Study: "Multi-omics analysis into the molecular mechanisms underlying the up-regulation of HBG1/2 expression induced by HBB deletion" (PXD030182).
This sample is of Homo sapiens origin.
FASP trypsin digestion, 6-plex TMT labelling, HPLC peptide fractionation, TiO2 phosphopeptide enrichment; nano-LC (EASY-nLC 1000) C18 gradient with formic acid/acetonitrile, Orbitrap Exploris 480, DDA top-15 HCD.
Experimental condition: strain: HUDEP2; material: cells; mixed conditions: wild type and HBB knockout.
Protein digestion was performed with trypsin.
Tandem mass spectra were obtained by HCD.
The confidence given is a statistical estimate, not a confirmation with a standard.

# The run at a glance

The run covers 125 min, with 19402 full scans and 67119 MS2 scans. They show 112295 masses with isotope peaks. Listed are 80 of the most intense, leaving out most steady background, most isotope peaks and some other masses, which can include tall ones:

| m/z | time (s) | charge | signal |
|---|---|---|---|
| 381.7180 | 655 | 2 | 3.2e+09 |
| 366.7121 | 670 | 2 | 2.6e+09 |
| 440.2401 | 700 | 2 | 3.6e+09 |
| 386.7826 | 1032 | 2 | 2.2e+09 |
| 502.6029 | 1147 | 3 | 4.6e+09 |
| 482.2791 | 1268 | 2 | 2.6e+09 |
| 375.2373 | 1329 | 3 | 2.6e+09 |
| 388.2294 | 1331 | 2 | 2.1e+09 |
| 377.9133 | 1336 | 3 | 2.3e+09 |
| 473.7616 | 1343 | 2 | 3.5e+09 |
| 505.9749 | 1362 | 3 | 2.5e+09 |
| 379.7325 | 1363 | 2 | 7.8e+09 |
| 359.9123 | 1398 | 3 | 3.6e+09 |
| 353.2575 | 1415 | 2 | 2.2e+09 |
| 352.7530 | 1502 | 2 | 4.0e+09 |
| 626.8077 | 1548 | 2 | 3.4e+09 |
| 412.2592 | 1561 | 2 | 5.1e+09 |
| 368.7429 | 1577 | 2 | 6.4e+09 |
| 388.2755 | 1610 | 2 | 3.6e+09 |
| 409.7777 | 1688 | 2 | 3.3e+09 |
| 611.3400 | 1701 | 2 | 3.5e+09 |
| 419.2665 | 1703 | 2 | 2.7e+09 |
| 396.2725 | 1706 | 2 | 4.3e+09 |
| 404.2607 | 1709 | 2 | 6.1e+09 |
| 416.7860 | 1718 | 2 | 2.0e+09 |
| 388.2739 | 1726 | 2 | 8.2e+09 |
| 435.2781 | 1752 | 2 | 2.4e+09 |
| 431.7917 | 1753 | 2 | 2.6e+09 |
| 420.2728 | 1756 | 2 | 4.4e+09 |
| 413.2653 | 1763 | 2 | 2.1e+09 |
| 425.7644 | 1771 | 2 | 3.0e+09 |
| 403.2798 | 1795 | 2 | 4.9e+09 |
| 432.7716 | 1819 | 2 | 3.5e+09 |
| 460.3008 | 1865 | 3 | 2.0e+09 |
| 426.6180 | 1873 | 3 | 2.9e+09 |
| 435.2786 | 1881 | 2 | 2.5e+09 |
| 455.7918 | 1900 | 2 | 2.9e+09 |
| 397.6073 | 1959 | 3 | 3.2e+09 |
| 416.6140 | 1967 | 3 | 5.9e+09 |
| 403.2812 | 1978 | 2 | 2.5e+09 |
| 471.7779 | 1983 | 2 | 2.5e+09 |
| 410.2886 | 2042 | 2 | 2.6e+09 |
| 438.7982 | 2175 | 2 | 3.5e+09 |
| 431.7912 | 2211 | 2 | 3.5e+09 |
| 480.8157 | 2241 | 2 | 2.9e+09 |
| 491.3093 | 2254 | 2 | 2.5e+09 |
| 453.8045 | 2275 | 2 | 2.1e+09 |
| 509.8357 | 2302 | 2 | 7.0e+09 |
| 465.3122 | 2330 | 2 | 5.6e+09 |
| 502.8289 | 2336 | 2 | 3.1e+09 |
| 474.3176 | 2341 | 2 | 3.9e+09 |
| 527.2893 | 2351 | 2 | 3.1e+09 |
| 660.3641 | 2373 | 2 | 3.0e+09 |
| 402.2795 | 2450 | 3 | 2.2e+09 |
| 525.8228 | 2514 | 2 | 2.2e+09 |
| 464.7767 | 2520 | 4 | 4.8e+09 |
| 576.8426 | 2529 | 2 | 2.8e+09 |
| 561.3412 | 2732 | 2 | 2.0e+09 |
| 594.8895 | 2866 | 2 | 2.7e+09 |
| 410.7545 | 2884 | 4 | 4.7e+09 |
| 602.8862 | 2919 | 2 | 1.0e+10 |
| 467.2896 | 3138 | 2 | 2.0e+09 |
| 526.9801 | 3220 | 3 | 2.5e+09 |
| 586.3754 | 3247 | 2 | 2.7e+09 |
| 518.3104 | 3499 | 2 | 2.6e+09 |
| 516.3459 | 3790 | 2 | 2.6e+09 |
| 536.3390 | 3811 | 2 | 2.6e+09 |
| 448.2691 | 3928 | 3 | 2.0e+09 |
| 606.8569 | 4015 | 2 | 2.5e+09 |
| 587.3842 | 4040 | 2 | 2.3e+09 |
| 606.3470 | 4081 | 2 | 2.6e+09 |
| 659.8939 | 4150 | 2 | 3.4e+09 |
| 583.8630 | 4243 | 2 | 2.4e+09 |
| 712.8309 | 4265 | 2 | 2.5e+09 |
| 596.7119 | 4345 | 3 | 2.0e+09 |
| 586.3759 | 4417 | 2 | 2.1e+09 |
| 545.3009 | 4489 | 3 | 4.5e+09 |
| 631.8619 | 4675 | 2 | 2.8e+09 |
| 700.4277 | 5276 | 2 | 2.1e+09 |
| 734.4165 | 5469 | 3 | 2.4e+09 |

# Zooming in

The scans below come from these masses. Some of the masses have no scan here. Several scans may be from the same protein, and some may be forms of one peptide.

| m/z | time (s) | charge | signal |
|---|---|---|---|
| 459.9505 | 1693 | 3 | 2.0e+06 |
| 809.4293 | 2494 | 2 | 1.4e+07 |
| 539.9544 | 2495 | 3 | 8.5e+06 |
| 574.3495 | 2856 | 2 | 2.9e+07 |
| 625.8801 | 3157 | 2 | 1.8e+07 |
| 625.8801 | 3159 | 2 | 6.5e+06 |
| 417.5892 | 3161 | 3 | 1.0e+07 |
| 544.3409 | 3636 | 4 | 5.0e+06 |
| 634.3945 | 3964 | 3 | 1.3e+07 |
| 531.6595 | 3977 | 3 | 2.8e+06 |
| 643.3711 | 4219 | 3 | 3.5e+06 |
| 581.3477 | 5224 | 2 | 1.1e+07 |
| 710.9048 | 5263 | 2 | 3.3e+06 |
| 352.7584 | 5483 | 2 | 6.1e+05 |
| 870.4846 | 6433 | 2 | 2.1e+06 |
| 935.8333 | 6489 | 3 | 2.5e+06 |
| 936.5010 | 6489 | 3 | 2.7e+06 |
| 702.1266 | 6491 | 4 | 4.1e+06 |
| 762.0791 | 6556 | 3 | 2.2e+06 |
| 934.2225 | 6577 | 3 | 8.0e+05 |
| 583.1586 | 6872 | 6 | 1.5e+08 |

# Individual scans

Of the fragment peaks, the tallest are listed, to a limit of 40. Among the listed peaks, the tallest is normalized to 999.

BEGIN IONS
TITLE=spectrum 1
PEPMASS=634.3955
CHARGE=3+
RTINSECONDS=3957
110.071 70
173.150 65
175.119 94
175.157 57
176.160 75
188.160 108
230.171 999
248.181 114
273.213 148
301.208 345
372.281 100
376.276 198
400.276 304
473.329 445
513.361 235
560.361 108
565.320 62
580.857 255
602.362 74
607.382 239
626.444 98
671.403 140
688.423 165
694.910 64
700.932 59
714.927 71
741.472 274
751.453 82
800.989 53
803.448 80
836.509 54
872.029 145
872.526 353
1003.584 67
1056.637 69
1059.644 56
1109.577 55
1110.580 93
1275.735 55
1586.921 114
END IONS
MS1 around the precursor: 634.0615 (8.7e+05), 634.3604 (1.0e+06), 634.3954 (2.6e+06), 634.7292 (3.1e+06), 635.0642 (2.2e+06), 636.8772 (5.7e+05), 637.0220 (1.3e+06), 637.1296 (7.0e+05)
Sequence: [+229.1629]-AVLIDK[+229.1629]DQSPK[+229.1629]
Probability: 99%
Source protein: 3-hydroxyisobutyryl-CoA hydrolase, mitochondrial (HIBCH, Q6NVY1)
Marked peaks: 230.171: tag ion; 273.213: a_1; 301.208: b_1; 372.281: a_2; 376.276: y_1; 400.276: b_2; 473.329: y_2; 513.361: b_3; 560.361: y_3; 580.857: y_6^2; 607.382: b_7^2; 626.444: b_4; 688.423: y_4; 694.910: y_8^2; 714.927: b_9^2; 741.472: b_5; 751.453: y_9^2; 800.989: y_10^2; 803.448: y_5; 1275.735: y_7

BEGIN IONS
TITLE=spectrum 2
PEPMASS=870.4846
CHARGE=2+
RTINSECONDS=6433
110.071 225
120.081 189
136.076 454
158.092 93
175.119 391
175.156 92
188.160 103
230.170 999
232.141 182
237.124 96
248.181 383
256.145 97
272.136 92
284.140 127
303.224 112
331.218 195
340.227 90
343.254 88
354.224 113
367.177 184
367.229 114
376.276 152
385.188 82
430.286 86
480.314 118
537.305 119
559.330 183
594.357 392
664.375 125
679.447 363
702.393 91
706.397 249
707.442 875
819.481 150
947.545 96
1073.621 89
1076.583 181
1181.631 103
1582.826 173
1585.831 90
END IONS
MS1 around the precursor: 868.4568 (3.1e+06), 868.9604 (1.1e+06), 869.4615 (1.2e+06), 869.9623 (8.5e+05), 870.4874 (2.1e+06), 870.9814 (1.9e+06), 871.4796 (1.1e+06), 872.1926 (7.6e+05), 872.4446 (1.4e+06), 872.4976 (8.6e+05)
Sequence: [+229.1629]-TVEFLQEYIVNR
Probability: 99%
Source protein: A-kinase anchor protein 8 (AKAP8, O43823)
Marked peaks: 120.081: immonium F; 136.076: immonium Y; 158.092: y_1-17; 175.119: y_1; 230.170: tag ion; 272.136: y_2-17; 303.224: a_1; 331.218: b_1; 430.286: b_2; 559.330: b_3; 664.375: y_5; 706.397: b_4; 819.481: b_5; 947.545: b_6; 1076.583: b_7; 1181.631: y_9

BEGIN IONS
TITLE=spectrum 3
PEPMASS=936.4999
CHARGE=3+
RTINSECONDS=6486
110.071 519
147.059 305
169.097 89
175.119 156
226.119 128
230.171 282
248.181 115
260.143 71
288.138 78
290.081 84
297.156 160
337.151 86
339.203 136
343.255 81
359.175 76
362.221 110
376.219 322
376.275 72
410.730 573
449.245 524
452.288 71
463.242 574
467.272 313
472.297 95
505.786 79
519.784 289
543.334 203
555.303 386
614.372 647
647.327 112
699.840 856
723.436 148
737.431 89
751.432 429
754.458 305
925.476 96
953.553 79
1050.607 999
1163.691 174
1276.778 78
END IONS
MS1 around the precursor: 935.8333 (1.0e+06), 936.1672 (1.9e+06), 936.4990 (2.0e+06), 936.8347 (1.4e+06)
Sequence: [+229.1629]-IEAAHC[+71.0371]LAC[+71.0371]DMLIPAQPQLLQR isolated at M+2
Probability: 90%
Source protein: A-kinase anchor protein 8 (AKAP8, O43823)
Marked peaks: 110.071: immonium H; 169.097: PA internal; 175.119: y_1; 226.119: QP internal; 230.171: tag ion; 260.143: C[+71.0371]L-28 internal; 288.138: C[+71.0371]L internal; 290.081: C[+71.0371]D internal; 297.156: PAQ internal; 339.203: PQL internal; 343.255: b_1; 359.175: C[+71.0371]LA internal; 376.219: b_5^2; 452.288: PQLL internal; 463.242: b_6^2; 472.297: b_2; 519.784: b_7^2; 543.334: b_3; 555.303: b_8^2; 614.372: b_4; 699.840: b_10^2; 723.436: a_5; 737.431: y_6-17; 751.432: b_5; 754.458: y_6; 925.476: b_6; 953.553: y_8; 1050.607: y_9; 1163.691: y_10; 1276.778: y_11

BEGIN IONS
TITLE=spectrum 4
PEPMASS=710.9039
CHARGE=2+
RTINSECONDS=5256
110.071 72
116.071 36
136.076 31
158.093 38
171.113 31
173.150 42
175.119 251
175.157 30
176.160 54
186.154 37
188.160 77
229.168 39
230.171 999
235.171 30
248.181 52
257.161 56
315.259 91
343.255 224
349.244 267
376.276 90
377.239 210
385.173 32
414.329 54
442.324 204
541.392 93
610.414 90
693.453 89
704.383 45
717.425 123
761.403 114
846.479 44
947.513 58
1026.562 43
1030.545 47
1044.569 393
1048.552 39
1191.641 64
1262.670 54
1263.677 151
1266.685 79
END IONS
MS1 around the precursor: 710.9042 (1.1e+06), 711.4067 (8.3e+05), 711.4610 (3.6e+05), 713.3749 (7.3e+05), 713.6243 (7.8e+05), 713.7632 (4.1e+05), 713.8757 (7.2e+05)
Sequence: [+229.1629]-FPTEGLSSVVR
Probability: 99%
Source protein: von Willebrand factor A domain-containing protein 8 (VWA8, A3KMH1)
Marked peaks: 158.093: y_1-17; 175.119: y_1; 230.171: tag ion; 257.161: y_2-17; 349.244: a_1; 377.239: b_1; 385.173: PTEG internal; 704.383: b_4; 717.425: y_7; 761.403: b_5; 947.513: y_9; 1026.562: y_10-18; 1030.545: b_8-18; 1044.569: y_10; 1048.552: b_8

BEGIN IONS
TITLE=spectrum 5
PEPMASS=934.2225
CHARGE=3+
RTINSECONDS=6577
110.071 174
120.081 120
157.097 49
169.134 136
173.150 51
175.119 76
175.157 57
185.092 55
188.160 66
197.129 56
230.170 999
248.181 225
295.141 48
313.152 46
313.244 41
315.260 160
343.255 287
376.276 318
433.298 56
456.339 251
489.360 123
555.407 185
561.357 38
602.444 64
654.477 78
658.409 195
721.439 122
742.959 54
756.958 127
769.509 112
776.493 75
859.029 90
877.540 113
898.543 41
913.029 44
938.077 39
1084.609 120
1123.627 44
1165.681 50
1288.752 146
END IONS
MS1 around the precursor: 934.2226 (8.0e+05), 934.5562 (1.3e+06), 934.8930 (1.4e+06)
Sequence: [+229.1629]-ILVVDEADK[+229.1629]APTNVTC[+71.0371]ILK[+229.1629]
Probability: 90%
Source protein: von Willebrand factor A domain-containing protein 8 (VWA8, A3KMH1)
Marked peaks: 230.170: tag ion; 295.141: PTN-18 internal; 313.152: PTN internal; 315.260: a_1; 343.255: b_1; 376.276: y_1; 456.339: b_2; 489.360: y_2; 555.407: b_3; 602.444: y_3; 654.477: b_4; 721.439: b_9^2; 756.958: b_10^2; 769.509: b_5; 776.493: y_4; 859.029: y_11^2; 877.540: y_5; 898.543: b_6; 913.029: b_13^2; 1084.609: b_8; 1123.627: y_16^2; 1288.752: y_9

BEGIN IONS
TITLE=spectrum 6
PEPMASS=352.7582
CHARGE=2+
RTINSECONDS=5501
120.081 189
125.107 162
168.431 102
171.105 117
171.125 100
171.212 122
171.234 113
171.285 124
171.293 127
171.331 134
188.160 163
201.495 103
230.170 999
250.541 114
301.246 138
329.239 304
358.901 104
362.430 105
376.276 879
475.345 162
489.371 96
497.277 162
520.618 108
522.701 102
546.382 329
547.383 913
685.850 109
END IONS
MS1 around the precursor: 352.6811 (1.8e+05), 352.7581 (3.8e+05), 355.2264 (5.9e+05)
Sequence: unassigned

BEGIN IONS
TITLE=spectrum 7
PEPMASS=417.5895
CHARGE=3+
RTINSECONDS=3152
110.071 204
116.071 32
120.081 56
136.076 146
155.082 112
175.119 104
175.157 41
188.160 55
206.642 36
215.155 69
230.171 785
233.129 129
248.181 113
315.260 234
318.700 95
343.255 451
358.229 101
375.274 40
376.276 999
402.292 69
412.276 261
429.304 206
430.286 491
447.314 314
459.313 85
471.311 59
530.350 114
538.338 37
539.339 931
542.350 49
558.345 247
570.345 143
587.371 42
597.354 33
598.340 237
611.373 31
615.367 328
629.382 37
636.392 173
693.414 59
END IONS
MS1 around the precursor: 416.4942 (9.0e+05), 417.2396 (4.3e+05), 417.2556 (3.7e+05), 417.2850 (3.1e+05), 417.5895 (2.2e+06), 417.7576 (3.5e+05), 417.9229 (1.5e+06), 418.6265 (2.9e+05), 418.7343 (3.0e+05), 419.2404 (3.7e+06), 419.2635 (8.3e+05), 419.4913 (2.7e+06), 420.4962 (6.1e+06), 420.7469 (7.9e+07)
Sequence: [+229.1629]-ISQGPYK[+229.1629]
Probability: 99%
Source protein: Transcription elongation factor SPT5 (SUPT5H, O00267)
Marked peaks: 136.076: immonium Y; 155.082: GP internal; 230.171: tag ion; 315.260: a_1; 318.700: y_3^2; 343.255: b_1; 376.276: y_1; 402.292: a_2; 412.276: b_2-18; 430.286: b_2; 530.350: a_3; 539.339: y_2; 558.345: b_3; 587.371: a_4; 597.354: b_4-18; 598.340: b_4-17; 615.367: b_4; 636.392: y_3; 693.414: y_4

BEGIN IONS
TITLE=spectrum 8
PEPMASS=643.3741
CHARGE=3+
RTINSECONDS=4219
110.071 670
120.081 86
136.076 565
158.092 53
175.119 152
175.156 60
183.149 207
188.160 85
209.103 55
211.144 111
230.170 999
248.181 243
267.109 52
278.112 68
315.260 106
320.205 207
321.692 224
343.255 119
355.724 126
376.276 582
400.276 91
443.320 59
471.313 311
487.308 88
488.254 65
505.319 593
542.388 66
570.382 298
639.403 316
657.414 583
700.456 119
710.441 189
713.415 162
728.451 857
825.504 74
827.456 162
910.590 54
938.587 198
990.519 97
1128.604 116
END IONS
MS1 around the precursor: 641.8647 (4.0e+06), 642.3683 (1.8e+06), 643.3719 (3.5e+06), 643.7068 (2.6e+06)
Sequence: [+229.1629]-IGAVSAPIYNAHEK[+229.1629]
Probability: 99%
Source protein: von Willebrand factor A domain-containing protein 8 (VWA8, A3KMH1)
Marked peaks: 110.071: immonium H; 136.076: immonium Y; 183.149: PI-28 internal; 209.103: AH internal; 211.144: PI internal; 230.170: tag ion; 267.109: HE internal; 278.112: YN internal; 315.260: a_1; 321.692: y_3^2; 343.255: b_1; 376.276: y_1; 400.276: b_2; 443.320: a_3; 471.313: b_3; 487.308: y_2-18; 488.254: PIYN internal; 505.319: y_2; 542.388: a_4; 570.382: b_4; 639.403: b_5-18; 657.414: b_5; 700.456: a_6; 710.441: b_6-18; 713.415: y_4; 728.451: b_6; 825.504: b_7; 827.456: y_5; 910.590: a_8; 938.587: b_8; 990.519: y_6

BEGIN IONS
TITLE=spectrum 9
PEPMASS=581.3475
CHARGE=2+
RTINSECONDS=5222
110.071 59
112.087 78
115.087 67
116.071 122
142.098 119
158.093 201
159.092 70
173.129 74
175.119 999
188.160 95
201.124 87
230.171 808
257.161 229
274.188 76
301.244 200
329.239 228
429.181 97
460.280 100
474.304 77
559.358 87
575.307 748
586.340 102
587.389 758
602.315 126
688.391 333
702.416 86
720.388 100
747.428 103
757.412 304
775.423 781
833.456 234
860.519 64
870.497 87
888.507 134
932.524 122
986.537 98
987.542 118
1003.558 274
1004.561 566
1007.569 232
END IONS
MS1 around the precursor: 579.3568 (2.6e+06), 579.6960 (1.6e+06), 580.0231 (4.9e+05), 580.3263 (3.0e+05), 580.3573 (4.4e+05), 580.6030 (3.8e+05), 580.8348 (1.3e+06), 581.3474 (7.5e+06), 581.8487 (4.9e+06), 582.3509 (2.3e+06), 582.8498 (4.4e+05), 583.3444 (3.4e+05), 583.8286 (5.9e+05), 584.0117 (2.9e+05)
Sequence: [+229.1629]-VMDLSIVR
Probability: 99%
Source protein: Nuclear factor NF-kappa-B p100 subunit (NFKB2, Q00653)
Marked peaks: 112.087: immonium R-17; 158.093: y_1-17; 173.129: LS-28 internal; 175.119: y_1; 201.124: LS internal; 230.171: tag ion; 257.161: y_2-17; 274.188: y_2; 301.244: a_1; 329.239: b_1; 460.280: b_2; 474.304: y_4; 575.307: b_3; 587.389: y_5; 688.391: b_4; 702.416: y_6; 747.428: a_5; 757.412: b_5-18; 775.423: b_5; 833.456: y_7; 870.497: b_6-18; 888.507: b_6

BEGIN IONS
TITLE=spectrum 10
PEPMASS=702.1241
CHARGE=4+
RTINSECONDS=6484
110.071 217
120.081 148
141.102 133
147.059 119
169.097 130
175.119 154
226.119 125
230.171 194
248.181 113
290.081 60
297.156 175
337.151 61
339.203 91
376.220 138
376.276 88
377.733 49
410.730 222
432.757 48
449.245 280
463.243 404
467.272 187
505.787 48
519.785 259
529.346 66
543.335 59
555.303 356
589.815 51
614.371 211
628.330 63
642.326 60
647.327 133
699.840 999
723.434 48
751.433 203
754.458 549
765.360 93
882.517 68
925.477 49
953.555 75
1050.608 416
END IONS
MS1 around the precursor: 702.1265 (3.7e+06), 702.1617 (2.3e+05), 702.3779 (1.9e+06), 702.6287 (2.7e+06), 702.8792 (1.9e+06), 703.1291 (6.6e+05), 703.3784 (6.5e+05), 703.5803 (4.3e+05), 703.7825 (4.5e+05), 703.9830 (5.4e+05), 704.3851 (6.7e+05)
Sequence: [+229.1629]-IEAAHC[+71.0371]LAC[+71.0371]DMLIPAQPQLLQR
Probability: 90%
Source protein: A-kinase anchor protein 8 (AKAP8, O43823)
Marked peaks: 110.071: immonium H; 141.102: PA-28 internal; 169.097: PA internal; 175.119: y_1; 226.119: QP internal; 230.171: tag ion; 290.081: C[+71.0371]D internal; 297.156: PAQ internal; 339.203: PQL internal; 376.220: b_5^2; 377.733: y_6^2; 463.243: b_6^2; 519.785: b_7^2; 529.346: y_4; 543.335: b_3; 555.303: b_8^2; 614.371: b_4; 642.326: b_9^2; 699.840: b_10^2; 723.434: a_5; 751.433: b_5; 754.458: y_6; 765.360: b_11^2; 882.517: y_7; 925.477: b_6; 953.555: y_8; 1050.608: y_9

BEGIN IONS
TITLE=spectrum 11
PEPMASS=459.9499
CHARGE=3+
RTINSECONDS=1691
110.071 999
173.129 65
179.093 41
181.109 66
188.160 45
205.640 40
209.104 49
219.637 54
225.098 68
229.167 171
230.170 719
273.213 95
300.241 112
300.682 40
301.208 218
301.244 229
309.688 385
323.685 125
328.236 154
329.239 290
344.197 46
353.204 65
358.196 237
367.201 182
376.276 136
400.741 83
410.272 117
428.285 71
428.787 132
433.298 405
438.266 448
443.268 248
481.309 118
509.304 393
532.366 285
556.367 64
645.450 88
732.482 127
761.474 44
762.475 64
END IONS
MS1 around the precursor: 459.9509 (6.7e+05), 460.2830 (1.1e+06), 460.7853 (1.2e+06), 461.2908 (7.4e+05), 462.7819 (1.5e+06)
Sequence: [+229.1629]-AHAHSLVGK[+229.1629]
Probability: 99%
Source protein: Nuclear factor NF-kappa-B p100 subunit (NFKB2, Q00653)
Marked peaks: 110.071: immonium H; 181.109: HA-28 internal; 209.104: HA internal; 219.637: b_2^2; 225.098: HS internal; 230.170: tag ion; 273.213: a_1; 301.208: b_1; 323.685: b_4^2; 358.196: b_5-18^2; 367.201: b_5^2; 376.276: y_1; 410.272: a_2; 433.298: y_2; 438.266: b_2; 481.309: a_3; 509.304: b_3; 532.366: y_3; 645.450: y_4; 732.482: y_5

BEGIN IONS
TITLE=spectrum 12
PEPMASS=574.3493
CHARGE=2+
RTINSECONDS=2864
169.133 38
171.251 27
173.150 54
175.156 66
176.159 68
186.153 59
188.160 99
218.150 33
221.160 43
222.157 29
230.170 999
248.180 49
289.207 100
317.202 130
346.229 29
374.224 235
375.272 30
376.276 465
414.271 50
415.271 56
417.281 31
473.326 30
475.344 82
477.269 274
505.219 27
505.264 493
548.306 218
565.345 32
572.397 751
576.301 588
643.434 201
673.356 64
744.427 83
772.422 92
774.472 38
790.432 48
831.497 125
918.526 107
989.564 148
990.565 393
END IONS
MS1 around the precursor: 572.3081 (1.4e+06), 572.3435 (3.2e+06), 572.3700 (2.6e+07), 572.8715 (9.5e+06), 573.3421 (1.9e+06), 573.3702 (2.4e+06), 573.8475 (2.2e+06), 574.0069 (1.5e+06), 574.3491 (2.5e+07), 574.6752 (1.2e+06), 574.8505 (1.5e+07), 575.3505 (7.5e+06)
Sequence: [+229.1629]-SGMAPVK[+229.1629]
Probability: 99%
Source protein: DnaJ homolog subfamily C member 10 (DNAJC10, Q8IXB1)
Marked peaks: 230.170: tag ion; 289.207: a_1; 317.202: b_1; 346.229: a_2; 374.224: b_2; 376.276: y_1; 475.344: y_2; 477.269: a_3; 505.264: b_3; 548.306: a_4; 565.345: precursor-18^2; 572.397: y_3; 576.301: b_4; 643.434: y_4; 673.356: b_5; 744.427: a_6; 772.422: b_6; 774.472: y_5; 831.497: y_6

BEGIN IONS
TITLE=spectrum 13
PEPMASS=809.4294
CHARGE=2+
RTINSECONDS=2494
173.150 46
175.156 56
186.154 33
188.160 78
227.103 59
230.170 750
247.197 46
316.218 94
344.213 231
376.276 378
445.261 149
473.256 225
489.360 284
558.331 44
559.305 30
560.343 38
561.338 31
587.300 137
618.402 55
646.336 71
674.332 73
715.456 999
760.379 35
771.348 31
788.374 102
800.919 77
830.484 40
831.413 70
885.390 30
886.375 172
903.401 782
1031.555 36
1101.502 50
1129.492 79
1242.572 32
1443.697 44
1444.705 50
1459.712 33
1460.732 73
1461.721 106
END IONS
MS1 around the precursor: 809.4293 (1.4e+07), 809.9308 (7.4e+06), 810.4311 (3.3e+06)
Sequence: [+229.1629]-NENSNDPELK[+229.1629]
Probability: 99%
Source protein: DnaJ homolog subfamily C member 10 (DNAJC10, Q8IXB1)
Marked peaks: 227.103: PE internal; 230.170: tag ion; 316.218: a_1; 344.213: b_1; 376.276: y_1; 445.261: a_2; 473.256: b_2; 489.360: y_2; 559.305: a_3; 587.300: b_3; 618.402: y_3; 646.336: a_4; 674.332: b_4; 715.456: y_4; 760.379: a_5; 771.348: b_5-17; 788.374: b_5; 800.919: precursor-17^2; 830.484: y_5; 885.390: b_6-18; 886.375: b_6-17; 903.401: b_6; 1031.555: y_7; 1101.502: a_8; 1129.492: b_8; 1242.572: b_9

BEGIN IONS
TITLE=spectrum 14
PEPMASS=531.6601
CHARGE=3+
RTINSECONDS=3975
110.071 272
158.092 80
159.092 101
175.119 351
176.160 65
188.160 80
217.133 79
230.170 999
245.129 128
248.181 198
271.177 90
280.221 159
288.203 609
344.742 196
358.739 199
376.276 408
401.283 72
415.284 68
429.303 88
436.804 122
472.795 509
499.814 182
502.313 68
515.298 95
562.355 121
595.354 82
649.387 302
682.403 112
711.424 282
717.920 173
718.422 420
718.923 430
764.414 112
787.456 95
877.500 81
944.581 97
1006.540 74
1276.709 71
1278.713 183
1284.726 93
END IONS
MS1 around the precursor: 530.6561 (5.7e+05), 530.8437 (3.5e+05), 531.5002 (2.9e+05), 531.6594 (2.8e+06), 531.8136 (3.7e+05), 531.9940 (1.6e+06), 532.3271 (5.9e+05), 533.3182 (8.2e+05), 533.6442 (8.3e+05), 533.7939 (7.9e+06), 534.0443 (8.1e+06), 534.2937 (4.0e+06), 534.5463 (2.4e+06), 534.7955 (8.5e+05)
Sequence: [+229.1629]-K[+229.1629]ELDSWK[+229.1629]
Probability: 99%
Source protein: von Willebrand factor A domain-containing protein 8 (VWA8, A3KMH1)
Marked peaks: 159.092: immonium W; 230.170: tag ion; 358.739: b_2^2; 376.276: y_1; 415.284: b_3^2; 472.795: b_4^2; 562.355: y_2; 649.387: y_3; 764.414: y_4; 877.500: y_5; 944.581: b_4; 1006.540: y_6

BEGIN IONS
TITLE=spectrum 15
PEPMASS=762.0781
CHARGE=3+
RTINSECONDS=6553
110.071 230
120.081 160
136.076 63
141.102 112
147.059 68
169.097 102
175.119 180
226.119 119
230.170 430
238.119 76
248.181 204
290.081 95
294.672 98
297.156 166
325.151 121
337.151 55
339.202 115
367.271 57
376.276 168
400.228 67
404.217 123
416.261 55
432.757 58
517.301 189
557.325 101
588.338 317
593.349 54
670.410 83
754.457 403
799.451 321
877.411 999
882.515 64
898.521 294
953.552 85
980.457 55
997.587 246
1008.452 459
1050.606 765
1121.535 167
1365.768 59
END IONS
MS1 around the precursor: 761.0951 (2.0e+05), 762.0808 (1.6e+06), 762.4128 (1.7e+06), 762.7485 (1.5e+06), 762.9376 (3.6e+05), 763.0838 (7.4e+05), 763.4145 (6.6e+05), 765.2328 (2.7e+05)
Relative to scan 10, this peptide measures about 521.25 Da lighter. The peaks in common include that scan's y_1, y_6, y_7, y_8 and y_9. Shifted by that mass: that scan's b_6 to 404.217 (b_1 here).
Sequence: [+229.1629]-C[+71.0371]LAC[+71.0371]DMLIPAQPQLLQR
Probability: 90%
Source protein: A-kinase anchor protein 8 (AKAP8, O43823)
Marked peaks: 141.102: PA-28 internal; 169.097: PA internal; 175.119: y_1; 226.119: QP internal; 230.170: tag ion; 290.081: C[+71.0371]D internal; 297.156: PAQ internal; 339.202: PQL internal; 404.217: b_1; 416.261: y_3; 517.301: b_2; 588.338: b_3; 754.457: y_6; 877.411: b_5; 882.515: y_7; 953.552: y_8; 980.457: a_6; 1008.452: b_6; 1050.606: y_9; 1121.535: b_7

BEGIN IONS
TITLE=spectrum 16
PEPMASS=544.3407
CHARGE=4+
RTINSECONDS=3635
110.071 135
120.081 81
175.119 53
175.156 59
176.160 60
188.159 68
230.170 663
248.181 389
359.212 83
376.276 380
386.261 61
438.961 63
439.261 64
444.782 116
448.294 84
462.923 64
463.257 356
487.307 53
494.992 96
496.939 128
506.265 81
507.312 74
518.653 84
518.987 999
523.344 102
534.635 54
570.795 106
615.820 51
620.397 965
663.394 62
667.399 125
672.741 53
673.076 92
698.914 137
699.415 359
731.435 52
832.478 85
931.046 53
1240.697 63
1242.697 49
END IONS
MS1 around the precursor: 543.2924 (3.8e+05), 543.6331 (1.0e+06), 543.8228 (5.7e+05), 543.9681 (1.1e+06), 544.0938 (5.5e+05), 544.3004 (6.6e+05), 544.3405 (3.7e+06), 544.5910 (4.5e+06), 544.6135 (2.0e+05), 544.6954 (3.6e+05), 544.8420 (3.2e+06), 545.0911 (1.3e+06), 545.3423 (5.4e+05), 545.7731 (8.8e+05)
Sequence: [+229.1629]-ETAK[+229.1629]PK[+229.1629]PDPFK[+229.1629]
Probability: 99%
Source protein: A-kinase anchor protein 8 (AKAP8, O43823)
Marked peaks: 120.081: immonium F; 230.170: tag ion; 359.212: b_1; 376.276: y_1; 444.782: b_4^2; 448.294: b_6^3; 518.987: b_8^3; 523.344: y_2; 620.397: y_3; 667.399: PK[+229.1629]PD internal; 832.478: y_5

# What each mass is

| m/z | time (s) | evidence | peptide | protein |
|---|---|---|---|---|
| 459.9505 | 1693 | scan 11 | [+229.1629]-AHAHSLVGK[+229.1629] | NFKB2 |
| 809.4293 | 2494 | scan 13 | [+229.1629]-NENSNDPELK[+229.1629] | DNAJC10 |
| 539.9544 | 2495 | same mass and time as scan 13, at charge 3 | [+229.1629]-NENSNDPELK[+229.1629] | DNAJC10 |
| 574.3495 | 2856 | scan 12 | [+229.1629]-SGMAPVK[+229.1629] | DNAJC10 |
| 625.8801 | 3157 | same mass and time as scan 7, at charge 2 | [+229.1629]-ISQGPYK[+229.1629] | SUPT5H |
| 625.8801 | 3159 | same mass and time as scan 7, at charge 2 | [+229.1629]-ISQGPYK[+229.1629] | SUPT5H |
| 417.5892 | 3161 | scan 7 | [+229.1629]-ISQGPYK[+229.1629] | SUPT5H |
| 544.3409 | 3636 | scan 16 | [+229.1629]-ETAK[+229.1629]PK[+229.1629]PDPFK[+229.1629] | AKAP8 |
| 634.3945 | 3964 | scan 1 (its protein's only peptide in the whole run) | [+229.1629]-AVLIDK[+229.1629]DQSPK[+229.1629] | HIBCH (rests on one peptide) |
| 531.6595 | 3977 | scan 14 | [+229.1629]-K[+229.1629]ELDSWK[+229.1629] | VWA8 |
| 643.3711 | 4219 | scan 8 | [+229.1629]-IGAVSAPIYNAHEK[+229.1629] | VWA8 |
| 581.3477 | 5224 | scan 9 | [+229.1629]-VMDLSIVR | NFKB2 |
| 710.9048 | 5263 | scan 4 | [+229.1629]-FPTEGLSSVVR | VWA8 |
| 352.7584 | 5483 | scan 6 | unassigned | - |
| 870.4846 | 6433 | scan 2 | [+229.1629]-TVEFLQEYIVNR | AKAP8 |
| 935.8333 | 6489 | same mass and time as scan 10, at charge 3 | [+229.1629]-IEAAHC[+71.0371]LAC[+71.0371]DMLIPAQPQLLQR | AKAP8 |
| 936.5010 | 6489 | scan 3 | [+229.1629]-IEAAHC[+71.0371]LAC[+71.0371]DMLIPAQPQLLQR isolated at M+2 | AKAP8 |
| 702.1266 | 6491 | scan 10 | [+229.1629]-IEAAHC[+71.0371]LAC[+71.0371]DMLIPAQPQLLQR | AKAP8 |
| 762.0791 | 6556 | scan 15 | [+229.1629]-C[+71.0371]LAC[+71.0371]DMLIPAQPQLLQR | AKAP8 |
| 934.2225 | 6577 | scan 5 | [+229.1629]-ILVVDEADK[+229.1629]APTNVTC[+71.0371]ILK[+229.1629] | VWA8 |
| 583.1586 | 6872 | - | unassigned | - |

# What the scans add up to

- Scans 2, 3, 10, 15 and 16: 4 peptides of A-kinase anchor protein 8 (AKAP8, O43823). These scans cover residues 429-440, 455-465 and 476-497 of its 692 residues.
- Scans 4, 5, 8 and 14: 4 peptides of von Willebrand factor A domain-containing protein 8 (VWA8, A3KMH1). These scans cover residues 222-228, 733-746, 843-861 and 990-1000 of its 1905 residues.
- Scans 9 and 11: 2 peptides of Nuclear factor NF-kappa-B p100 subunit (NFKB2, Q00653). These scans cover residues 104-112 and 184-191 of its 900 residues.
- Scans 12 and 13: 2 peptides of DnaJ homolog subfamily C member 10 (DNAJC10, Q8IXB1). These scans cover residues 209-215 and 376-385 of its 793 residues.